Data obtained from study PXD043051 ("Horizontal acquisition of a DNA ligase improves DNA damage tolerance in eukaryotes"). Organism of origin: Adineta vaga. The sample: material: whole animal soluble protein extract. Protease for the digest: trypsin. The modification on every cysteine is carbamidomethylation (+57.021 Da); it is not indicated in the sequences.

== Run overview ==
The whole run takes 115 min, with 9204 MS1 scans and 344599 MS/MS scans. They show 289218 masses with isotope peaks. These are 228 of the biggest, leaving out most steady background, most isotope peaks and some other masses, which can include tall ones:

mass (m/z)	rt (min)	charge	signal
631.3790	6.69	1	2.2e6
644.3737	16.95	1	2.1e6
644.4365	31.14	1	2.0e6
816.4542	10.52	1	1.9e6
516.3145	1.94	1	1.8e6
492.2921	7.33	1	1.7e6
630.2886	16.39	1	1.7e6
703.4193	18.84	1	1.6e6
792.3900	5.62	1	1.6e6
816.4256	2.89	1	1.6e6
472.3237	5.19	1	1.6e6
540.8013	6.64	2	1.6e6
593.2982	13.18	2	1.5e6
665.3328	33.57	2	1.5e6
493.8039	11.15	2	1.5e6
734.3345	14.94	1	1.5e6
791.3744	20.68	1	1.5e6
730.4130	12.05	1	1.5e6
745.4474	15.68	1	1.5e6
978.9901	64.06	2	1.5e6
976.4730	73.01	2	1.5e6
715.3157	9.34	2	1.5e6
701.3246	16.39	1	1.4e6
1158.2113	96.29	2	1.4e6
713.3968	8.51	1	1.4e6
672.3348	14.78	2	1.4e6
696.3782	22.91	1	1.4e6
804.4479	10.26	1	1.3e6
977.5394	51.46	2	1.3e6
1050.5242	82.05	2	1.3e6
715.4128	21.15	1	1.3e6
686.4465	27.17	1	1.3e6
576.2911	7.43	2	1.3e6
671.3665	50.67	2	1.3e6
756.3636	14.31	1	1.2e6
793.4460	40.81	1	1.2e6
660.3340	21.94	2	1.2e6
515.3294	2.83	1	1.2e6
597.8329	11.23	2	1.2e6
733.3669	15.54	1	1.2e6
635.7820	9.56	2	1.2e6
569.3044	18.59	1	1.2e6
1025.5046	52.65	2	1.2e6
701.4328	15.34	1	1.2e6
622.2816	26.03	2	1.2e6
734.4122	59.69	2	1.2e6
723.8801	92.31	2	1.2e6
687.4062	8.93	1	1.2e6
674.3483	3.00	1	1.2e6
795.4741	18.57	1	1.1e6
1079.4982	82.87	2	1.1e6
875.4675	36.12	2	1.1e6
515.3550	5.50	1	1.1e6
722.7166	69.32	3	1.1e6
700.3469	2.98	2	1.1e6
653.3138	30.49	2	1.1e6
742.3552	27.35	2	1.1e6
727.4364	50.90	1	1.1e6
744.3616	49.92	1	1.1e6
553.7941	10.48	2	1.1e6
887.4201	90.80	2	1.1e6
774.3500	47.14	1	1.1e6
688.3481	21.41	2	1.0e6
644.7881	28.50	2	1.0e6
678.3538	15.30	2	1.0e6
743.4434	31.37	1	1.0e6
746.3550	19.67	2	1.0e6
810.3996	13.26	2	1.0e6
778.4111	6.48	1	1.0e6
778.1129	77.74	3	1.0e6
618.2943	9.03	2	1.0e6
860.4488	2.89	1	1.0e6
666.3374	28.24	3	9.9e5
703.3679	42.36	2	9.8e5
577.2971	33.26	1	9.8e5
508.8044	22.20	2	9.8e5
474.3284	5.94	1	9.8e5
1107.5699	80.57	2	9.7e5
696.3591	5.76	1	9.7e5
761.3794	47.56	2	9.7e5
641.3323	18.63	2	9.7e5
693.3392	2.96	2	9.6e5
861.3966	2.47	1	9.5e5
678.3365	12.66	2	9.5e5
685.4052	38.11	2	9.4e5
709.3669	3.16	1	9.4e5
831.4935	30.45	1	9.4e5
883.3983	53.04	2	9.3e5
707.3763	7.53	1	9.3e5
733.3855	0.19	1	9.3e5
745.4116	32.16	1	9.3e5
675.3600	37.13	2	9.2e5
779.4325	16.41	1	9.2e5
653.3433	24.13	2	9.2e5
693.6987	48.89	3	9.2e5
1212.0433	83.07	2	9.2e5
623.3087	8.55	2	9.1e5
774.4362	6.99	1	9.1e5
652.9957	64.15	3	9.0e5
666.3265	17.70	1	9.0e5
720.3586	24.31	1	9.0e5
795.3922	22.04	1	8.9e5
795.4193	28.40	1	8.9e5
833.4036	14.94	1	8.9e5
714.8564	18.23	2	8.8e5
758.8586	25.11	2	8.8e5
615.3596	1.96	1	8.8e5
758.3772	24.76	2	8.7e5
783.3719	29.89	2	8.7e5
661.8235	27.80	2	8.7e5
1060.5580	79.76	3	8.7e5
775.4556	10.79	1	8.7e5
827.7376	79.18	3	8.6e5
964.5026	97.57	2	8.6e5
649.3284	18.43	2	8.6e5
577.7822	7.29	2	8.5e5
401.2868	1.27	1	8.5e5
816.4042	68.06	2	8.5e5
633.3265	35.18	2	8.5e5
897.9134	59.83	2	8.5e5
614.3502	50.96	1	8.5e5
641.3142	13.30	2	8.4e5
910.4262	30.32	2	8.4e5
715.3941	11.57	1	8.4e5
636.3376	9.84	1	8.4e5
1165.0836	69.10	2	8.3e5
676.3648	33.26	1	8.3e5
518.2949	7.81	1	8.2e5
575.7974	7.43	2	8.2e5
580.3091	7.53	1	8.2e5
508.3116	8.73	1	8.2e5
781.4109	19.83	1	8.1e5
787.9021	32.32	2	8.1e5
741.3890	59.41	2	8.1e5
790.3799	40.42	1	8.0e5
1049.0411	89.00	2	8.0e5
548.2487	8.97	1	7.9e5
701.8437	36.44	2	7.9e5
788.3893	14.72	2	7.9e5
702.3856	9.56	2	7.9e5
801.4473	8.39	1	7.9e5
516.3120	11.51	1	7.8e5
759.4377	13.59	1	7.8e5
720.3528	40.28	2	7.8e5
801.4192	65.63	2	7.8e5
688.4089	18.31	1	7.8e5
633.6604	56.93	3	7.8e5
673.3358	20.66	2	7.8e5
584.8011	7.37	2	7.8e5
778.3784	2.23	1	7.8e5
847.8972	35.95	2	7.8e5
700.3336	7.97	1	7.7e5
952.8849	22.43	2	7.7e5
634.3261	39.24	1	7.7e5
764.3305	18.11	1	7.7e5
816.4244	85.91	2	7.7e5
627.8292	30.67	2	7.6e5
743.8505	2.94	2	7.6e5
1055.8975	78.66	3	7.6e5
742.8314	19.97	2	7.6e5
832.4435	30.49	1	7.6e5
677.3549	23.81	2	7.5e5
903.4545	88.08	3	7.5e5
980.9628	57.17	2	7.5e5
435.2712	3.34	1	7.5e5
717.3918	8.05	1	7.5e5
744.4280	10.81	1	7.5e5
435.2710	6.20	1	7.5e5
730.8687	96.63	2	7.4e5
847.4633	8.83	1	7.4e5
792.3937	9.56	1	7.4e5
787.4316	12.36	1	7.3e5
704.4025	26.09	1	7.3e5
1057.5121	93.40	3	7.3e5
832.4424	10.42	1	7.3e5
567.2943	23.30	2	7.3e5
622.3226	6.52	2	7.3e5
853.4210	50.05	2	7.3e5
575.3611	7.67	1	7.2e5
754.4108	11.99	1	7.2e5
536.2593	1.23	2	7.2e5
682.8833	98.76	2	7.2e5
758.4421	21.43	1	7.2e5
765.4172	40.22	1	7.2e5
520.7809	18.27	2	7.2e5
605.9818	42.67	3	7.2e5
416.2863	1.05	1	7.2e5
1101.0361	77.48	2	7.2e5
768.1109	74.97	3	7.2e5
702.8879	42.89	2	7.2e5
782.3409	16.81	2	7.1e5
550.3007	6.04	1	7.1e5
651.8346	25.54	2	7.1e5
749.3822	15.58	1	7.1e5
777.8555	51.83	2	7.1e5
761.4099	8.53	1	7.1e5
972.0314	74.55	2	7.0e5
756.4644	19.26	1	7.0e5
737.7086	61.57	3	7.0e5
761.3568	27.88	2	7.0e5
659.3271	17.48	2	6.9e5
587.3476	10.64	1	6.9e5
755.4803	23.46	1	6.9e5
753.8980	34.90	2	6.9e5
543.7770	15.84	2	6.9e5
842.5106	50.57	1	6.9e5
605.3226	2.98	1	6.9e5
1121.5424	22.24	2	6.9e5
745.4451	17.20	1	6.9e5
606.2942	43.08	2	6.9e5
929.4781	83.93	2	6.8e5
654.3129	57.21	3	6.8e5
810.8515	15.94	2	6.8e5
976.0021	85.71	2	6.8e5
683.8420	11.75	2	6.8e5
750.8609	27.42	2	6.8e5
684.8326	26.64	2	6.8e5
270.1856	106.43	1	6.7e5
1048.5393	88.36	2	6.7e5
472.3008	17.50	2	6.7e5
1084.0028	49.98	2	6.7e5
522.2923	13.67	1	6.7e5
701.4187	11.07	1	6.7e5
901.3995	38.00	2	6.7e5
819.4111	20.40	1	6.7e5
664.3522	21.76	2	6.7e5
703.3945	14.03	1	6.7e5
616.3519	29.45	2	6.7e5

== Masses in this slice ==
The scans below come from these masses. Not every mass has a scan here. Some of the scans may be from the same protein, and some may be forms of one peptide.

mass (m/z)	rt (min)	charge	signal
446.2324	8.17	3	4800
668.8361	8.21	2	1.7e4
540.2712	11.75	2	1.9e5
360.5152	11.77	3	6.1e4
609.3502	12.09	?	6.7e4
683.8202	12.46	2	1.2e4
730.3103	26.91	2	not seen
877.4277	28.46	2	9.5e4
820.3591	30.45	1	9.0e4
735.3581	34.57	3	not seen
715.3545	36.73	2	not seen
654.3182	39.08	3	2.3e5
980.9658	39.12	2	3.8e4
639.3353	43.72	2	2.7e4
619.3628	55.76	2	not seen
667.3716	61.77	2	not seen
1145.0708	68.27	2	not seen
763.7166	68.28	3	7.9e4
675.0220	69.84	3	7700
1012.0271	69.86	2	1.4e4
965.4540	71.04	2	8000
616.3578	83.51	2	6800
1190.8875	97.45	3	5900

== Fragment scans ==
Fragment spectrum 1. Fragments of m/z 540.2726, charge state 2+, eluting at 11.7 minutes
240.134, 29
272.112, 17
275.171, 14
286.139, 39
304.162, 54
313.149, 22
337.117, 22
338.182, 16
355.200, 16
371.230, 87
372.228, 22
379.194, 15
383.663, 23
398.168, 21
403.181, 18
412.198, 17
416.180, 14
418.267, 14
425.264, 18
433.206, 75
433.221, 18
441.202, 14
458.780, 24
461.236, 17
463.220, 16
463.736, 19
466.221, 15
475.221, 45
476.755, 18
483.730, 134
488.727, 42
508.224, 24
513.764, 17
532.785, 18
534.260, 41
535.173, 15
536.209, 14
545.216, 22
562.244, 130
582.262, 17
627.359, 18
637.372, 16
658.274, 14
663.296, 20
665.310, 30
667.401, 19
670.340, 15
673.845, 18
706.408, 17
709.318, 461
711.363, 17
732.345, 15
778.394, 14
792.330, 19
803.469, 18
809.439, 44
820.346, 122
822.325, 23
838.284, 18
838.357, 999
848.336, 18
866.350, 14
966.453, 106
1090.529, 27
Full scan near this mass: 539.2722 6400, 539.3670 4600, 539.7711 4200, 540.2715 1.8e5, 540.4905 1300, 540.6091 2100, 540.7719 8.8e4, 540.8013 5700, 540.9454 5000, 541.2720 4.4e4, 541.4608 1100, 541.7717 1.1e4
Best hit: LKEFEEER [99%]
Fragment ions:
mz,ion
304.162,y2
433.206,y3
562.244,y4
709.318,y5
838.357,y6
966.453,y7
483.730,y7++
371.230,b3
416.180,y3-NH3
545.216,y4-NH3
820.346,y6-H2O
475.221,y7-NH3++
534.260,internal KEFE

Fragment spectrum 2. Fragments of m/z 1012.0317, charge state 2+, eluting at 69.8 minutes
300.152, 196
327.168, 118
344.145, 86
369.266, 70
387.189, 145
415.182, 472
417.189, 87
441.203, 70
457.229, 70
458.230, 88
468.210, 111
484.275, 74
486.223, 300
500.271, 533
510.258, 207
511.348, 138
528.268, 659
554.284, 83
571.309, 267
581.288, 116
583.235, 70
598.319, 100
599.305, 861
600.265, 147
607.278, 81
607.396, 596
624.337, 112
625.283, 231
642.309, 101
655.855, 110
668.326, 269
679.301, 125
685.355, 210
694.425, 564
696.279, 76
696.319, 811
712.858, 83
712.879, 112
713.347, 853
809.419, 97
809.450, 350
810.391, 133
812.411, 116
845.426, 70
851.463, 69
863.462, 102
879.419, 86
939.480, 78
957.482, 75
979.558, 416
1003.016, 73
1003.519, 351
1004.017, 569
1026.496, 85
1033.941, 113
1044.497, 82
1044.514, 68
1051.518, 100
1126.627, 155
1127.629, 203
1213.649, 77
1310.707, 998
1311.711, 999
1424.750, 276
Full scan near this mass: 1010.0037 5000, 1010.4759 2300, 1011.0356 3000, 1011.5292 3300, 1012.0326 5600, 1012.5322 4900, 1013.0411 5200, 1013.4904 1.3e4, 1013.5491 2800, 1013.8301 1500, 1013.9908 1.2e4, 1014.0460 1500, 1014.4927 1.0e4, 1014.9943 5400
Best hit: LADDLANPSFGIDSPHLLK [99%]
Fragment ions:
mz,ion
607.396,y5
694.425,y6
809.450,y7
979.558,y9
1126.627,y10
1213.649,y11
1310.707,y12
655.855,y12++
1424.750,y13
712.879,y13++
300.152,b3
415.182,b4
528.268,b5
599.305,b6
713.347,b7
810.391,b8
1044.497,b10
598.319,y11-H2O++
510.258,b5-H2O
581.288,b6-H2O
696.319,b7-NH3
879.419,b9-H2O
1026.496,b10-H2O
387.189,a4
500.271,a5
571.309,a6
685.355,a7
1003.016,prec-H2O++
1003.519,prec-NH3++
344.145,internal DDL
1004.017,prec-NH3++ iso1
1127.629,y10 iso1
1311.711,y12 iso1

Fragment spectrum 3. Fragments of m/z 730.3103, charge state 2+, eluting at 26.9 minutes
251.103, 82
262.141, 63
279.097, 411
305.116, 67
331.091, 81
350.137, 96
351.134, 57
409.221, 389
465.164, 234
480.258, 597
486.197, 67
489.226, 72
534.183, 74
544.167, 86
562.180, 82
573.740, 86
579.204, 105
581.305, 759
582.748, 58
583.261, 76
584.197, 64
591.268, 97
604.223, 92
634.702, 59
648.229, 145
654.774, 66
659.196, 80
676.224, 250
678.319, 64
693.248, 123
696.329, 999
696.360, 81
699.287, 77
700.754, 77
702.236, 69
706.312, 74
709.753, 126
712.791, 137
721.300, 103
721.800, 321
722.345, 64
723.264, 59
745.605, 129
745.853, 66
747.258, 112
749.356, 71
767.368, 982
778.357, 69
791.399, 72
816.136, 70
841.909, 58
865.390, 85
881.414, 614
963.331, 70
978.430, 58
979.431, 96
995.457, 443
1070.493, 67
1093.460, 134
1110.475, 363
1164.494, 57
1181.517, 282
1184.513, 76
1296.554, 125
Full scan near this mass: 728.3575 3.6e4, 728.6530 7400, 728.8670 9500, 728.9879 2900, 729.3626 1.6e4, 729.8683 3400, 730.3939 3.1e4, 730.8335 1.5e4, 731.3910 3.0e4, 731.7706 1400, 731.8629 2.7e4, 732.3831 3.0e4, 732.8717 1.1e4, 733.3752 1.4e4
Best hit: YDADNNADTASFR [99%]
Fragment ions:
mz,ion
409.221,y3
480.258,y4
581.305,y5
696.329,y6
767.368,y7
881.414,y8
995.457,y9
1110.475,y10
1181.517,y11
591.268,y11++
1296.554,y12
279.097,b2
350.137,b3
465.164,b4
579.204,b5
693.248,b6
678.319,y6-H2O
749.356,y7-H2O
978.430,y9-NH3
489.226,y9-H2O++
1093.460,y10-NH3
1164.494,y11-NH3
582.748,y11-NH3++
562.180,b5-NH3
676.224,b6-NH3
747.258,b7-NH3
963.331,b9-NH3
251.103,a2
721.300,prec-H2O++
721.800,prec-NH3++

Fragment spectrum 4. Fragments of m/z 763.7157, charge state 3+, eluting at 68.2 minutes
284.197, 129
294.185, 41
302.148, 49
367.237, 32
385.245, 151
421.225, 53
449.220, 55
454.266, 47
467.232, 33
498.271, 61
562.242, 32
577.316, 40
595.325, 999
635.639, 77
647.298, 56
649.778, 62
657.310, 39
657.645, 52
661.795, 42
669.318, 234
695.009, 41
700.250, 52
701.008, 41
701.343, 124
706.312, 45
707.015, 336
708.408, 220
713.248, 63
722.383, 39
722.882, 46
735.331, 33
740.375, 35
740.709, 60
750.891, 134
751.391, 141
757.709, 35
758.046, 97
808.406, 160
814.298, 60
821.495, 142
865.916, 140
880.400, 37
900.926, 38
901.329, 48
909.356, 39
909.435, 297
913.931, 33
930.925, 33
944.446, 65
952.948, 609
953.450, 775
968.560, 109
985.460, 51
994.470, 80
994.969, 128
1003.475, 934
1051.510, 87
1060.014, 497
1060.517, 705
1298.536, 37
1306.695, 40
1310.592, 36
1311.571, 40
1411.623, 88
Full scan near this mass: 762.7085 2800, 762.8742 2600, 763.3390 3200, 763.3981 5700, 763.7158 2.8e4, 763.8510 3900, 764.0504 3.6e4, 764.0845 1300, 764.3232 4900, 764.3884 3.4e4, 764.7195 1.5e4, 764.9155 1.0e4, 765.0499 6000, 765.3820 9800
Best hit: AVVTSSDDAHNSHFLLPGFFK [90%]
Fragment ions:
mz,ion
294.185,y2
498.271,y4
595.325,y5
708.408,y6
821.495,y7
968.560,y8
1306.695,y11
722.383,y12++
1060.014,y19++
707.015,y19+++
1051.510,y19-NH3++
757.709,prec-H2O+++
758.046,prec-NH3+++
302.148,internal PGF
449.220,internal PGFF
722.882,y12++ iso1
1060.517,y19++ iso1

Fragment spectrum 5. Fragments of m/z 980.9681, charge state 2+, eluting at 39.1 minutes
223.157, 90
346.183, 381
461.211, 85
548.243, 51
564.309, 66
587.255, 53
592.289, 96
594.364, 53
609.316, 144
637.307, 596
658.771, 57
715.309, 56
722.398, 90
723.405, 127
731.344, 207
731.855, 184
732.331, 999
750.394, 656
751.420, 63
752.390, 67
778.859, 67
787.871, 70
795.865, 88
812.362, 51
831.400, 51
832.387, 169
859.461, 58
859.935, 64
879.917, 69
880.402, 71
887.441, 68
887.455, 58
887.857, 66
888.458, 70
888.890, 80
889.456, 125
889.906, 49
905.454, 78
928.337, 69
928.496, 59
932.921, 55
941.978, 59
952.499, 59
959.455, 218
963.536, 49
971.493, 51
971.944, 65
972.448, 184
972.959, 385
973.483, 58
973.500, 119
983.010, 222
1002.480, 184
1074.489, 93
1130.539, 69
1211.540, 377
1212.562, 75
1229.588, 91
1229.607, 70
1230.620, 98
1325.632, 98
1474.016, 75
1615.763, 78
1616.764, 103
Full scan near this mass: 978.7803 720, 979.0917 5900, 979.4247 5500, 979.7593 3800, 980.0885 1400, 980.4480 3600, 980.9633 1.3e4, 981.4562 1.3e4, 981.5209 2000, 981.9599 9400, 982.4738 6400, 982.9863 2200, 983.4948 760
Best hit: ALWEHIHDQVP[+15.9949]SADGNR [60%]
Fragment ions:
mz,ion
346.183,y3
461.211,y4
732.331,y7
831.400,y8
959.455,y9
1074.489,y10
1211.540,y11
731.344,y13++
795.865,y14++
637.307,b5
750.394,b6
887.455,b7
1002.480,b8
1130.539,b9
1229.607,b10
1615.763,b14
715.309,y7-NH3
879.917,y15-H2O++
880.402,y15-NH3++
1212.562,b10-NH3
1325.632,b11-NH3
609.316,a5
722.398,a6
859.461,a7
972.448,prec-NH3++
1230.620,b10 iso1
1616.764,b14 iso1

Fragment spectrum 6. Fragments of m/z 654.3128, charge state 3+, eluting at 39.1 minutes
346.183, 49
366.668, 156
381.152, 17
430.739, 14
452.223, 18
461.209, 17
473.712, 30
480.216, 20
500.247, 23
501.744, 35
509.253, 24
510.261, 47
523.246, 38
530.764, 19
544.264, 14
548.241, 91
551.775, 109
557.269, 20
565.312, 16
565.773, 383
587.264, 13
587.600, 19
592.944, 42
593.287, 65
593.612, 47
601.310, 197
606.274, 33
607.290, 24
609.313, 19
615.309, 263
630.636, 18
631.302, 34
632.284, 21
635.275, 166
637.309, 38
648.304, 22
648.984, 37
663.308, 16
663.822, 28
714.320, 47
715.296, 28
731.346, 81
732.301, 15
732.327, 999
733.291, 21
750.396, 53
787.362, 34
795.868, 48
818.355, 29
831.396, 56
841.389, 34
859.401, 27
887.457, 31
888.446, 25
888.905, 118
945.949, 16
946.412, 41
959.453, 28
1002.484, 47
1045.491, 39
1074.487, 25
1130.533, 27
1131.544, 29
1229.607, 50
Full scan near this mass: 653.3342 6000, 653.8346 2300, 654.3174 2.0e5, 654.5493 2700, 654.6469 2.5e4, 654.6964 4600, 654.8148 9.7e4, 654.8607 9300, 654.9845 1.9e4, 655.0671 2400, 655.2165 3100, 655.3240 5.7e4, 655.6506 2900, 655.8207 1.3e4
Best hit: unidentified

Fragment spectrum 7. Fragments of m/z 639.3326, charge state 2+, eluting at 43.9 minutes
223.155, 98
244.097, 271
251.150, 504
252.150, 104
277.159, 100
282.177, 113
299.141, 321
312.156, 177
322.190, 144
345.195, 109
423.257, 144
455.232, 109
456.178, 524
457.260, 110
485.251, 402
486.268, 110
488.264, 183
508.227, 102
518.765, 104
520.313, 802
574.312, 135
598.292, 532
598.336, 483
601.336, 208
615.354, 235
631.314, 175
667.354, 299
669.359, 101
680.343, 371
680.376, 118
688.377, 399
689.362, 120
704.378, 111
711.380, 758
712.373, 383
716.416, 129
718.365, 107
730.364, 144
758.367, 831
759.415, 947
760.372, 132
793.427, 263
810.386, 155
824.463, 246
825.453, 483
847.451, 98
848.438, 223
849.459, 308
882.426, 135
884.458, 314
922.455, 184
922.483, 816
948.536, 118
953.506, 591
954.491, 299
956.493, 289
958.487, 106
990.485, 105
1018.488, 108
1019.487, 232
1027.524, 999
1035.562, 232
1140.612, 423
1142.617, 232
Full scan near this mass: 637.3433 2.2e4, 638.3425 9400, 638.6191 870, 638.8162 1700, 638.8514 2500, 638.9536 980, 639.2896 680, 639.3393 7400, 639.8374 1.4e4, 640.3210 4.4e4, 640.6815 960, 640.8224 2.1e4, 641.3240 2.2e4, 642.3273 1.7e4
Best hit: HLAYLCPYLK [90%]
Fragment ions:
mz,ion
423.257,y3
520.313,y4
680.343,y5
793.427,y6
956.493,y7
1027.524,y8
1140.612,y9
251.150,b2
322.190,b3
485.251,b4
598.336,b5
758.367,b6
1018.488,b8
223.155,a2
457.260,a4
990.485,a8

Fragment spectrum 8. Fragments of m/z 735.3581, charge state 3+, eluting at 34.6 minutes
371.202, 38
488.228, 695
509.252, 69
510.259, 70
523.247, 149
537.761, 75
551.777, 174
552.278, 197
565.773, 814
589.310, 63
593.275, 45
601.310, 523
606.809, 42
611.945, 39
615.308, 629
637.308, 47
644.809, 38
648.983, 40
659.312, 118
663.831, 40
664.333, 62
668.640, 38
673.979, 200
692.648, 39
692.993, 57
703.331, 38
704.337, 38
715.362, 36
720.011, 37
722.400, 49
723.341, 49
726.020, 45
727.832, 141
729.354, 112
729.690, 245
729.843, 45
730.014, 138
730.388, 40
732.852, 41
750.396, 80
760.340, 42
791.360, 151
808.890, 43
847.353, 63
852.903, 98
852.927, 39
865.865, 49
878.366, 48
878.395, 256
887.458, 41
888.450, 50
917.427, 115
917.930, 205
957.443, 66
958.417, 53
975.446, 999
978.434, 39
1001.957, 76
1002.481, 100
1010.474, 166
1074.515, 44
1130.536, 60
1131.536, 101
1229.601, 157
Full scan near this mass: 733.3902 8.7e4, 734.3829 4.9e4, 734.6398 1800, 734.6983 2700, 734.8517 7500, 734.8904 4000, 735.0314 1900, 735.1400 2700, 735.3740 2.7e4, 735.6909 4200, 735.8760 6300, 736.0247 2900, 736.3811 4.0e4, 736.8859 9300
Best hit: unknown

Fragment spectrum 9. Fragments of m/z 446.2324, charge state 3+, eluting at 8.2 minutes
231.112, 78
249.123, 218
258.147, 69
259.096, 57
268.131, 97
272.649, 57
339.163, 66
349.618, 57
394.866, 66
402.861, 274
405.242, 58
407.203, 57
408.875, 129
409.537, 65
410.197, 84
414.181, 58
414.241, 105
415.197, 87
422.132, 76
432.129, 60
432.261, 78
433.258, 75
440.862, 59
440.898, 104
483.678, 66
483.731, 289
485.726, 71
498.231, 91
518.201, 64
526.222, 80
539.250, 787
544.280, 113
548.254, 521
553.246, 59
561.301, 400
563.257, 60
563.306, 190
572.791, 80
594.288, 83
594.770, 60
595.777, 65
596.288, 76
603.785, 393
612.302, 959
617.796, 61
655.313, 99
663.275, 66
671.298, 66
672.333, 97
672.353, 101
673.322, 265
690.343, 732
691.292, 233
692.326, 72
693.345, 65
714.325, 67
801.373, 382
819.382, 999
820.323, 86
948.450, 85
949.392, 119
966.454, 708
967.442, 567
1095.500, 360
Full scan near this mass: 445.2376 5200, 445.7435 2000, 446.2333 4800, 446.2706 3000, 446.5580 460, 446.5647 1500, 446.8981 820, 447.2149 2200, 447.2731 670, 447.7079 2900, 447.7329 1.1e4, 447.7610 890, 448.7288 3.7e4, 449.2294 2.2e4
Against scan 1, this peptide measures about 257.14 Da heavier. Shifted by that mass: scan 1's y2 to 561.301 (y4 here), y3 to 690.343 (y5 here), y4 to 819.382 (y6 here), y5 to 966.454 (y7 here), y6 to 1095.500 (y8 here).
Best hit: LKEFEEEREK [99%]
Fragment ions:
mz,ion
432.261,y3
561.301,y4
690.343,y5
819.382,y6
410.197,y6++
966.454,y7
483.731,y7++
1095.500,y8
548.254,y8++
612.302,y9++
258.147,y2-H2O
414.241,y3-H2O
544.280,y4-NH3
672.333,y5-H2O
673.322,y5-NH3
801.373,y6-H2O
948.450,y7-H2O
539.250,y8-H2O++
603.785,y9-NH3++
415.197,internal EER

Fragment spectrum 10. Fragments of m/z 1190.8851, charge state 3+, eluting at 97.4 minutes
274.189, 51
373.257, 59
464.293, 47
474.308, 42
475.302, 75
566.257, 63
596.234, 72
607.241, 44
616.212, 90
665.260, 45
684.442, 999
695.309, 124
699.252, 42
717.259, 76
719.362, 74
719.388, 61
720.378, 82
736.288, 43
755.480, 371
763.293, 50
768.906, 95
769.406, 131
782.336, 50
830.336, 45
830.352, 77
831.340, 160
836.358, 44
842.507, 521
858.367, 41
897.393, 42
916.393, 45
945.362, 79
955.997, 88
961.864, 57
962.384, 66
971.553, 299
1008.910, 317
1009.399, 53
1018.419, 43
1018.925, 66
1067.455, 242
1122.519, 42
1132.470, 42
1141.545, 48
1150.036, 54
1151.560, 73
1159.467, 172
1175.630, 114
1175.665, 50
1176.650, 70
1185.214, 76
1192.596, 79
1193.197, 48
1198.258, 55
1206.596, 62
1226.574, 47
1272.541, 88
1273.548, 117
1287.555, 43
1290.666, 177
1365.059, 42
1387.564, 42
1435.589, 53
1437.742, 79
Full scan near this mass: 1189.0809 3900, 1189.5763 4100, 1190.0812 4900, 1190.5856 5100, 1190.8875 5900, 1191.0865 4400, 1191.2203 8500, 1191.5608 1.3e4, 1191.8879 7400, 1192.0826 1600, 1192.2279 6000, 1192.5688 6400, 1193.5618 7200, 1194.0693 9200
Best hit: YYECTIDDVLDDGTCTIVFDGFESAPLTVVR [99%]
Fragment ions:
mz,ion
274.189,y2
373.257,y3
474.308,y4
684.442,y6
755.480,y7
842.507,y8
971.553,y9
1175.630,y11
1290.666,y12
1437.742,y13
719.362,y13++
768.906,y14++
955.997,y17++
1150.036,y21++
1206.596,y22++
616.212,b4
717.259,b5
830.336,b6
945.362,b7
1159.467,b9
1272.541,b10
1387.564,b11
1141.545,y21-NH3++
699.252,b5-H2O
1185.214,prec-NH3+++
769.406,y14++ iso1
1273.548,b10 iso1

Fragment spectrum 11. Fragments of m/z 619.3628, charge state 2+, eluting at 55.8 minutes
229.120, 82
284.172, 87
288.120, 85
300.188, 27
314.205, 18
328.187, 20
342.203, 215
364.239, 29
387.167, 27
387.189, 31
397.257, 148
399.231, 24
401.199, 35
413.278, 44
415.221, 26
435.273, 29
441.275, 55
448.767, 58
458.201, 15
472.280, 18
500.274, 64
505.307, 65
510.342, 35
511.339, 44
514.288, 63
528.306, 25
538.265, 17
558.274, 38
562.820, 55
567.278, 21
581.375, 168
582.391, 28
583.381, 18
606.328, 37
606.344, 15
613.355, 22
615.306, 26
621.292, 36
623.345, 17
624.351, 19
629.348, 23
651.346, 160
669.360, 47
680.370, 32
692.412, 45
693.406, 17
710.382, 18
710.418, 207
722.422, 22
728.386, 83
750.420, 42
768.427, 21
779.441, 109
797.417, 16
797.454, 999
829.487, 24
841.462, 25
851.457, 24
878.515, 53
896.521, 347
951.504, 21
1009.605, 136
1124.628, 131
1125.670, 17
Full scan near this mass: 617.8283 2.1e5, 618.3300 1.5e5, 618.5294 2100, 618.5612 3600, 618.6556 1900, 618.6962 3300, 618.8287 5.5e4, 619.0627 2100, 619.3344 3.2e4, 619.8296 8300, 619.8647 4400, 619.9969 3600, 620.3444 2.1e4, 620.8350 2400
Best hit: LDLVSEAILHK [99%]
Fragment ions:
mz,ion
284.172,y2
397.257,y3
510.342,y4
581.375,y5
710.418,y6
797.454,y7
399.231,y7++
896.521,y8
448.767,y8++
1009.605,y9
505.307,y9++
1124.628,y10
562.820,y10++
229.120,b2
342.203,b3
441.275,b4
528.306,b5
728.386,b7
841.462,b8
692.412,y6-H2O
779.441,y7-H2O
878.515,y8-H2O
710.382,b7-H2O
314.205,a3
413.278,a4
288.120,internal SEA
328.187,internal DLV
387.189,internal VSEA
415.221,internal DLVS
435.273,internal AILH

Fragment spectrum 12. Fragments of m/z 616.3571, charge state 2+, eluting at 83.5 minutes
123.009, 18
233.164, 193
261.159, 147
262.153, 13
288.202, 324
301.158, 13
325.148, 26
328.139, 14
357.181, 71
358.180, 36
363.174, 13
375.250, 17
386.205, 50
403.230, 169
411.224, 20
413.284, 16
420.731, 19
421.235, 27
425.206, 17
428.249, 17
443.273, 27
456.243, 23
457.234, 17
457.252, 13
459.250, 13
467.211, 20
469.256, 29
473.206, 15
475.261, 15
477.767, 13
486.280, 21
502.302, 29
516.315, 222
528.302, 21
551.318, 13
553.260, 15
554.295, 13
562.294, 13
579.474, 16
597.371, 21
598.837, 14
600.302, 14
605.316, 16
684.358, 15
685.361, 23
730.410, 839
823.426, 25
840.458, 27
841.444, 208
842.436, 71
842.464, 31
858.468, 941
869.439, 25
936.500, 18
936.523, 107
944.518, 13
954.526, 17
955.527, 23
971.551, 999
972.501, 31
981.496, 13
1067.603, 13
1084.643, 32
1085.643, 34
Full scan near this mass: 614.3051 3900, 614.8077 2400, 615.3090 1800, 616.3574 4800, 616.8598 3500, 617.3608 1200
Best hit: FILQDIVDLR [98%]
Fragment ions:
mz,ion
288.202,y2
403.230,y3
858.468,y7
971.551,y8
486.280,y8++
1084.643,y9
261.159,b2
502.302,b4
730.410,b6
386.205,y3-NH3
597.371,y5-H2O
840.458,y7-H2O
841.444,y7-NH3
420.731,y7-H2O++
954.526,y8-NH3
477.767,y8-NH3++
1067.603,y9-NH3
600.302,b5-NH3
233.164,a2
456.243,internal QDIV
1085.643,y9 iso1

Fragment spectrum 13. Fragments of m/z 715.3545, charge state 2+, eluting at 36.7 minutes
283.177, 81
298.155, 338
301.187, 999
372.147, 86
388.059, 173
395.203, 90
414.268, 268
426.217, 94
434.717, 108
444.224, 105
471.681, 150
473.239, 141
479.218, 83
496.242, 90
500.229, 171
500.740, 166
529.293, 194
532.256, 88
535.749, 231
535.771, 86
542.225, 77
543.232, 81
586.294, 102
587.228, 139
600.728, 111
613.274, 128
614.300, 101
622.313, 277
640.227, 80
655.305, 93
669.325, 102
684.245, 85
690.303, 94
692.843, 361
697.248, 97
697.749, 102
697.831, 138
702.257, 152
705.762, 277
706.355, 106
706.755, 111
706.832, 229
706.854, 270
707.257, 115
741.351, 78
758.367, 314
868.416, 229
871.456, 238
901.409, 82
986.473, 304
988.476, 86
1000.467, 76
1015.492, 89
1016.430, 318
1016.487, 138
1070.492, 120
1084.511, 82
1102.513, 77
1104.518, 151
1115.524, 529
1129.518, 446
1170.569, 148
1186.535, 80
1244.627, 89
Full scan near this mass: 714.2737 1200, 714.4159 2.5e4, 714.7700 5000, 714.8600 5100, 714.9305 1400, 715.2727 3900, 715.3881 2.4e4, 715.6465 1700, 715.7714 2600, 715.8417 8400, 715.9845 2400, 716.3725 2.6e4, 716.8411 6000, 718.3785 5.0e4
Best hit: WKEDLNDDIPGK [50%]; else WKEDINDDIPGK [50%]
Mass alone cannot separate the I and L versions.
Fragment ions, taking the likeliest candidate:
mz,ion
301.187,y3
414.268,y4
529.293,y5
758.367,y7
871.456,y8
986.473,y9
1115.524,y10
622.313,y11++
444.224,b3
901.409,b7
1016.430,b8
1129.518,b9
283.177,y3-H2O
741.351,y7-NH3
298.155,b2-NH3
426.217,b3-H2O
542.225,b4-NH3
655.305,b5-NH3
706.355,prec-H2O++
706.832,prec-NH3++

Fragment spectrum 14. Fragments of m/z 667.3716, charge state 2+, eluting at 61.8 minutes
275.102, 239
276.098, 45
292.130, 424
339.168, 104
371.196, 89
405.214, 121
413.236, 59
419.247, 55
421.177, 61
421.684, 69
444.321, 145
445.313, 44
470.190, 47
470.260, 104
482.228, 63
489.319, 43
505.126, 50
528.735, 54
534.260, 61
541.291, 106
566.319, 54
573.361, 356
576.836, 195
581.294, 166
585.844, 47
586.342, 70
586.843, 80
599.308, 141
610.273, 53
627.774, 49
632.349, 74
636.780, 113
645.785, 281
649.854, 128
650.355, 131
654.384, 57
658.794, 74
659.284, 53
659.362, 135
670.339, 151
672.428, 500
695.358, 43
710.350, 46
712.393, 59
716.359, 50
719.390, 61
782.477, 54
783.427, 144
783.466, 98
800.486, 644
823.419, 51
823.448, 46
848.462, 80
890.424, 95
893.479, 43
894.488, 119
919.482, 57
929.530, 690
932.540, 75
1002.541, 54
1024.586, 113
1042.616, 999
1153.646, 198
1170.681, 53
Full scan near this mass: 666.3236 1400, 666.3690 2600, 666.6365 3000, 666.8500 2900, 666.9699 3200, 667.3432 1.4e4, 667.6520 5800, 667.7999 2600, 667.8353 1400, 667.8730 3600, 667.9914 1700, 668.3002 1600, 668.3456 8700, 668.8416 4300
Best hit: YQLEQVEIALK [70%]; else YQLEQVELALK [30%]
Mass alone cannot separate the I and L versions.
Fragment ions, taking the likeliest candidate:
mz,ion
444.321,y4
573.361,y5
672.428,y6
800.486,y7
929.530,y8
1042.616,y9
1170.681,y10
585.844,y10++
292.130,b2
405.214,b3
534.260,b4
890.424,b7
782.477,y7-H2O
783.466,y7-NH3
1024.586,y9-H2O
1153.646,y10-NH3
576.836,y10-H2O++
275.102,b2-NH3
371.196,internal QLE
470.260,internal LEQV

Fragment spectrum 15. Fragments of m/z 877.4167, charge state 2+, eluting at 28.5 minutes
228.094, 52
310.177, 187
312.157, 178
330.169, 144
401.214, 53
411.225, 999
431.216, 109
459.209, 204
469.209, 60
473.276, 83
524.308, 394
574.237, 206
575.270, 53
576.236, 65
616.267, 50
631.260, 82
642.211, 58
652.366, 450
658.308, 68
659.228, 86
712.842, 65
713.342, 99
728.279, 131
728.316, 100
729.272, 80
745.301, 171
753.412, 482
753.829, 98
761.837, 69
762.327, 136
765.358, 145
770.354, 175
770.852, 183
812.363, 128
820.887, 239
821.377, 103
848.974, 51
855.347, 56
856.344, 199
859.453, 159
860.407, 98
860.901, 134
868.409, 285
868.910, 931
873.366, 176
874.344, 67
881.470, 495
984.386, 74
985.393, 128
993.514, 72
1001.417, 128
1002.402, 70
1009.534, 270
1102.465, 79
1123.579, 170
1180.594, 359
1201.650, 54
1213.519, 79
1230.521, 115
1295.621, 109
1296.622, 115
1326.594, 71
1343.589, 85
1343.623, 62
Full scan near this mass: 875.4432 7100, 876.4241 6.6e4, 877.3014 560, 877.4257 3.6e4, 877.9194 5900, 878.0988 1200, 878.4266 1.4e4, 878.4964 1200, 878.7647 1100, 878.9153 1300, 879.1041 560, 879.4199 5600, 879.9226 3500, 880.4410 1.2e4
Best hit: LTDEDGNQQTQITYK [99%]
Fragment ions:
mz,ion
310.177,y2
411.225,y3
524.308,y4
652.366,y5
753.412,y6
881.470,y7
1009.534,y8
1123.579,y9
1180.594,y10
1295.621,y11
712.842,y12++
770.354,y13++
820.887,y14++
330.169,b3
459.209,b4
574.237,b5
631.260,b6
745.301,b7
873.366,b8
1001.417,b9
1102.465,b10
1230.521,b11
1343.623,b12
761.837,y13-NH3++
812.363,y14-NH3++
312.157,b3-H2O
728.279,b7-NH3
855.347,b8-H2O
856.344,b8-NH3
984.386,b9-NH3
1326.594,b12-NH3
431.216,a4
868.409,prec-H2O++
868.910,prec-NH3++
713.342,y12++ iso1
770.852,y13++ iso1
1296.622,y11 iso1

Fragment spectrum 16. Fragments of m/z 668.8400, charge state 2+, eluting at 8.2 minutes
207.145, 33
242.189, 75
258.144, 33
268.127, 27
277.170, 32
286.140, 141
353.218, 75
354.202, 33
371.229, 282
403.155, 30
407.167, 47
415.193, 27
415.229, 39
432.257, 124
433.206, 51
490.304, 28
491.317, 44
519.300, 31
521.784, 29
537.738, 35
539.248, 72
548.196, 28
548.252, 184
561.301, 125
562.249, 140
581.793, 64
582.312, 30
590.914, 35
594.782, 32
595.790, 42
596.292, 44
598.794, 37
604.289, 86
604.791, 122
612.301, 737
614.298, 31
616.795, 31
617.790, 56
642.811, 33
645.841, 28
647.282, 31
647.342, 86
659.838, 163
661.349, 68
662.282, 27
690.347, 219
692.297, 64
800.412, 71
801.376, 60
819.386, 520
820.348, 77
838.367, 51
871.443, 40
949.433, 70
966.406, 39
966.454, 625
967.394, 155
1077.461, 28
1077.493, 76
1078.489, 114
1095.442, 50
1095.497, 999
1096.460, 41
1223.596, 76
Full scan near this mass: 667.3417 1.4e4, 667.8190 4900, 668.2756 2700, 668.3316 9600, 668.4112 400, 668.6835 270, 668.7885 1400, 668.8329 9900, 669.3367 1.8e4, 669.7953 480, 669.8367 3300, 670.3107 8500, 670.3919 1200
Same neutral mass as scan 9, in a different charge state and at about the same time. Shared peaks include that scan's y3, y4, y5, y6, y7, y8, y8++ and y9++.
Best hit: LKEFEEEREK [99%]
Fragment ions:
mz,ion
432.257,y3
561.301,y4
690.347,y5
819.386,y6
966.454,y7
1095.497,y8
548.252,y8++
1223.596,y9
612.301,y9++
242.189,b2
371.229,b3
647.342,b5
595.790,b9++
258.144,y2-H2O
415.229,y3-NH3
801.376,y6-H2O
949.433,y7-NH3
1077.493,y8-H2O
539.248,y8-H2O++
353.218,b3-H2O
354.202,b3-NH3
659.838,prec-H2O++
415.193,internal EER
596.292,b9++ iso1

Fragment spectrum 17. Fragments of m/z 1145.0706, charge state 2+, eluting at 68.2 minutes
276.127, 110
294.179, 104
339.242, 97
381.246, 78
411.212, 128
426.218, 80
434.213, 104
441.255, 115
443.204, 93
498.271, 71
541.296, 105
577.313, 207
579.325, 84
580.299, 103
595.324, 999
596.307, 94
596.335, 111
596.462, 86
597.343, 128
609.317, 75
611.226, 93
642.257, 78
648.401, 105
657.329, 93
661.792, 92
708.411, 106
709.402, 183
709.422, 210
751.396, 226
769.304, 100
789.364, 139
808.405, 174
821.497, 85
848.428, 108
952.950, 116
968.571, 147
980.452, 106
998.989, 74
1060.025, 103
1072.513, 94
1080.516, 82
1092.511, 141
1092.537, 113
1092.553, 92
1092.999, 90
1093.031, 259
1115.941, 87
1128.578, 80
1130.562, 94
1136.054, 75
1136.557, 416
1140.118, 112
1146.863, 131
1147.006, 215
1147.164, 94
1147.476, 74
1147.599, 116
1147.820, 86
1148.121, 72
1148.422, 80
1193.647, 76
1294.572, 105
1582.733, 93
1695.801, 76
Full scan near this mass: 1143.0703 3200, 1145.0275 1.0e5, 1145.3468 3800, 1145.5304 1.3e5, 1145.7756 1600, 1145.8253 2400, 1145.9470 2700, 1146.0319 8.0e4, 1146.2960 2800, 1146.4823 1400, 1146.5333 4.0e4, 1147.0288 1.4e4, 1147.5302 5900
The same neutral mass as scan 4, at another charge and at about the same time. Recurring here: that scan's y2, y4, y5, y6, y7, y8 and y19++.
Best hit: AVVTSSDDAHNSHFLLPGFFK [90%]
Fragment ions:
mz,ion
294.179,y2
441.255,y3
498.271,y4
595.324,y5
708.411,y6
821.497,y7
968.571,y8
1060.025,y19++
1136.054,prec-H2O++
1136.557,prec-NH3++

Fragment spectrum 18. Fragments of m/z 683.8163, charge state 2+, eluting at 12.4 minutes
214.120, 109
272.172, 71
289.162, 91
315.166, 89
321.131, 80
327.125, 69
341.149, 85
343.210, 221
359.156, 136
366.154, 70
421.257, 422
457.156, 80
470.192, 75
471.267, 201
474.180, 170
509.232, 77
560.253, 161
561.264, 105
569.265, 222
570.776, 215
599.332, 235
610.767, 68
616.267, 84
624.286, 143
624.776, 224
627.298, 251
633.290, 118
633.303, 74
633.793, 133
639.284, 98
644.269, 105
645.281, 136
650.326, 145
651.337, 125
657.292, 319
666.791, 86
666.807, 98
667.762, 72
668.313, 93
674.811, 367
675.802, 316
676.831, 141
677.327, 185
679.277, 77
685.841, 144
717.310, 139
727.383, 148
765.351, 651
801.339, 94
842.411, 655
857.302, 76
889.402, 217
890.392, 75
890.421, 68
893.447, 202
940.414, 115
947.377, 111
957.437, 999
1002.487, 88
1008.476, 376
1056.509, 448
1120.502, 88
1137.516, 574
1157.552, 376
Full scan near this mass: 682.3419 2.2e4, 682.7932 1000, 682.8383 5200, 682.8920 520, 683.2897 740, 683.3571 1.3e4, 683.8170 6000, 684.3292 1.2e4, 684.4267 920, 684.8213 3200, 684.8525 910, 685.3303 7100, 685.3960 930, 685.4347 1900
Best hit: TQEDKDNDVFR [99%]
Fragment ions:
mz,ion
421.257,y3
650.326,y5
765.351,y6
893.447,y7
1008.476,y8
1137.516,y9
569.265,y9++
633.290,y10++
359.156,b3
474.180,b4
717.310,b6
633.303,y5-NH3
1120.502,y9-NH3
560.253,y9-H2O++
624.286,y10-H2O++
624.776,y10-NH3++
341.149,b3-H2O
457.156,b4-NH3
674.811,prec-H2O++
633.793,y10++ iso1

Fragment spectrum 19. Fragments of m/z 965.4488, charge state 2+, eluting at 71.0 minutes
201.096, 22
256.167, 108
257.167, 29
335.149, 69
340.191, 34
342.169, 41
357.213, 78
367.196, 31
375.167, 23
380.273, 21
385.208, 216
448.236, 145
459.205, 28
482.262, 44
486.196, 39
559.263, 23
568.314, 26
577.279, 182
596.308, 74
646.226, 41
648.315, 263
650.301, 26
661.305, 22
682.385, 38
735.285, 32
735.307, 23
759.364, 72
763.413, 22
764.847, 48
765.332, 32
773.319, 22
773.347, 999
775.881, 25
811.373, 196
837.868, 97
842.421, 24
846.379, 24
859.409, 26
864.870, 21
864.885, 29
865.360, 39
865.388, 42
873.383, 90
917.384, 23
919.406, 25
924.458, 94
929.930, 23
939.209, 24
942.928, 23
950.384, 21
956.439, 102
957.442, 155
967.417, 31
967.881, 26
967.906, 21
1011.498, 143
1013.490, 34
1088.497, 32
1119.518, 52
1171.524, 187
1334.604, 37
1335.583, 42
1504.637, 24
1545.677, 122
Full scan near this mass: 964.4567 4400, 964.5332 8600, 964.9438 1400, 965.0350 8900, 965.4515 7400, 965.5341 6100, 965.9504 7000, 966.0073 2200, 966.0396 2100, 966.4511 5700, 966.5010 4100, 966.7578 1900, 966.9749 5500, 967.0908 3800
Best hit: ALAEPNYCSLYAELCR [99%]
Fragment ions:
mz,ion
335.149,y2
448.236,y3
577.279,y4
648.315,y5
811.373,y6
924.458,y7
1011.498,y8
1171.524,y9
1334.604,y10
1545.677,y12
773.347,y12++
837.868,y13++
873.383,y14++
929.930,y15++
256.167,b3
385.208,b4
482.262,b5
596.308,b6
759.364,b7
919.406,b8
1119.518,b10
559.263,y4-H2O
864.870,y14-NH3++
367.196,b4-H2O
357.213,a4
568.314,a6
956.439,prec-H2O++
375.167,internal PNY

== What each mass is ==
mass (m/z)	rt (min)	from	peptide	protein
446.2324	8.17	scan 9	LKEFEEEREK	Tudor domain-containing protein (A0A819ATA3)
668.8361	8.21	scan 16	LKEFEEEREK	Tudor domain-containing protein (A0A819ATA3)
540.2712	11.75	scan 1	LKEFEEER	Tudor domain-containing protein (A0A819ATA3)
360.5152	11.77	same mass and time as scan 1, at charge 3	LKEFEEER	Tudor domain-containing protein (A0A819ATA3)
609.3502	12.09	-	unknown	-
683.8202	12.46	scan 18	TQEDKDNDVFR	Eukaryotic translation initiation factor 4 gamma 2 (A0A814J5U2)
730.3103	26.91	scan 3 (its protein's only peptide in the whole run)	YDADNNADTASFR	Uncharacterized protein (A0A814N8P9) (rests on one peptide)
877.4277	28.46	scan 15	LTDEDGNQQTQITYK	Eukaryotic translation initiation factor 4 gamma 2 (A0A814J5U2)
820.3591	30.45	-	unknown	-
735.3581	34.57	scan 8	unknown	-
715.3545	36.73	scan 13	WKEDLNDDIPGK (I or L uncertain)	Eukaryotic translation initiation factor 4 gamma 2 (A0A814J5U2)
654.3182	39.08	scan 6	unknown	-
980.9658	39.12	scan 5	ALWEHIHDQVP[+15.9949]SADGNR (uncertain)	Uncharacterized protein (A0A814C6J8), if the peptide is right
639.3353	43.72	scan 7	HLAYLCPYLK	Eukaryotic translation initiation factor 4 gamma 2 (A0A814J5U2)
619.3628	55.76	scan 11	LDLVSEAILHK	Eukaryotic translation initiation factor 4 gamma 2 (A0A814J5U2)
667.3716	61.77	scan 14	YQLEQVEIALK (I or L uncertain)	Tudor domain-containing protein (A0A819ATA3)
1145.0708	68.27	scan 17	AVVTSSDDAHNSHFLLPGFFK	Uncharacterized protein (A0A814C6J8)
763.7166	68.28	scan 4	AVVTSSDDAHNSHFLLPGFFK	Uncharacterized protein (A0A814C6J8)
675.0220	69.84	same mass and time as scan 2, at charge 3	LADDLANPSFGIDSPHLLK	Eukaryotic translation initiation factor 4 gamma 2 (A0A814J5U2)
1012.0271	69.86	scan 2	LADDLANPSFGIDSPHLLK	Eukaryotic translation initiation factor 4 gamma 2 (A0A814J5U2)
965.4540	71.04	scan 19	ALAEPNYCSLYAELCR	Eukaryotic translation initiation factor 4 gamma 2 (A0A814J5U2)
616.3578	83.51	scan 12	FILQDIVDLR	Eukaryotic translation initiation factor 4 gamma 2 (A0A814J5U2)
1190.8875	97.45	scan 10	YYECTIDDVLDDGTCTIVFDGFESAPLTVVR	Tudor domain-containing protein (A0A819ATA3)

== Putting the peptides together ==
- Scans 1, 9, 10, 14 and 16: 4 peptides of Tudor domain-containing protein (IZO911_LOCUS28688, A0A819ATA3, Adineta steineri). These scans cover residues 13-23, 113-143 and 192-201 of its 255 residues.
- Scans 2, 7, 11, 12, 13, 15, 18 and 19: 8 peptides of Eukaryotic translation initiation factor 4 gamma 2 (XAT740_LOCUS14880, A0A814J5U2, Adineta ricciae). These scans cover residues 59-69, 86-104, 114-129, 207-217, 283-292, 309-323, 753-762 and 894-905 of its 960 residues.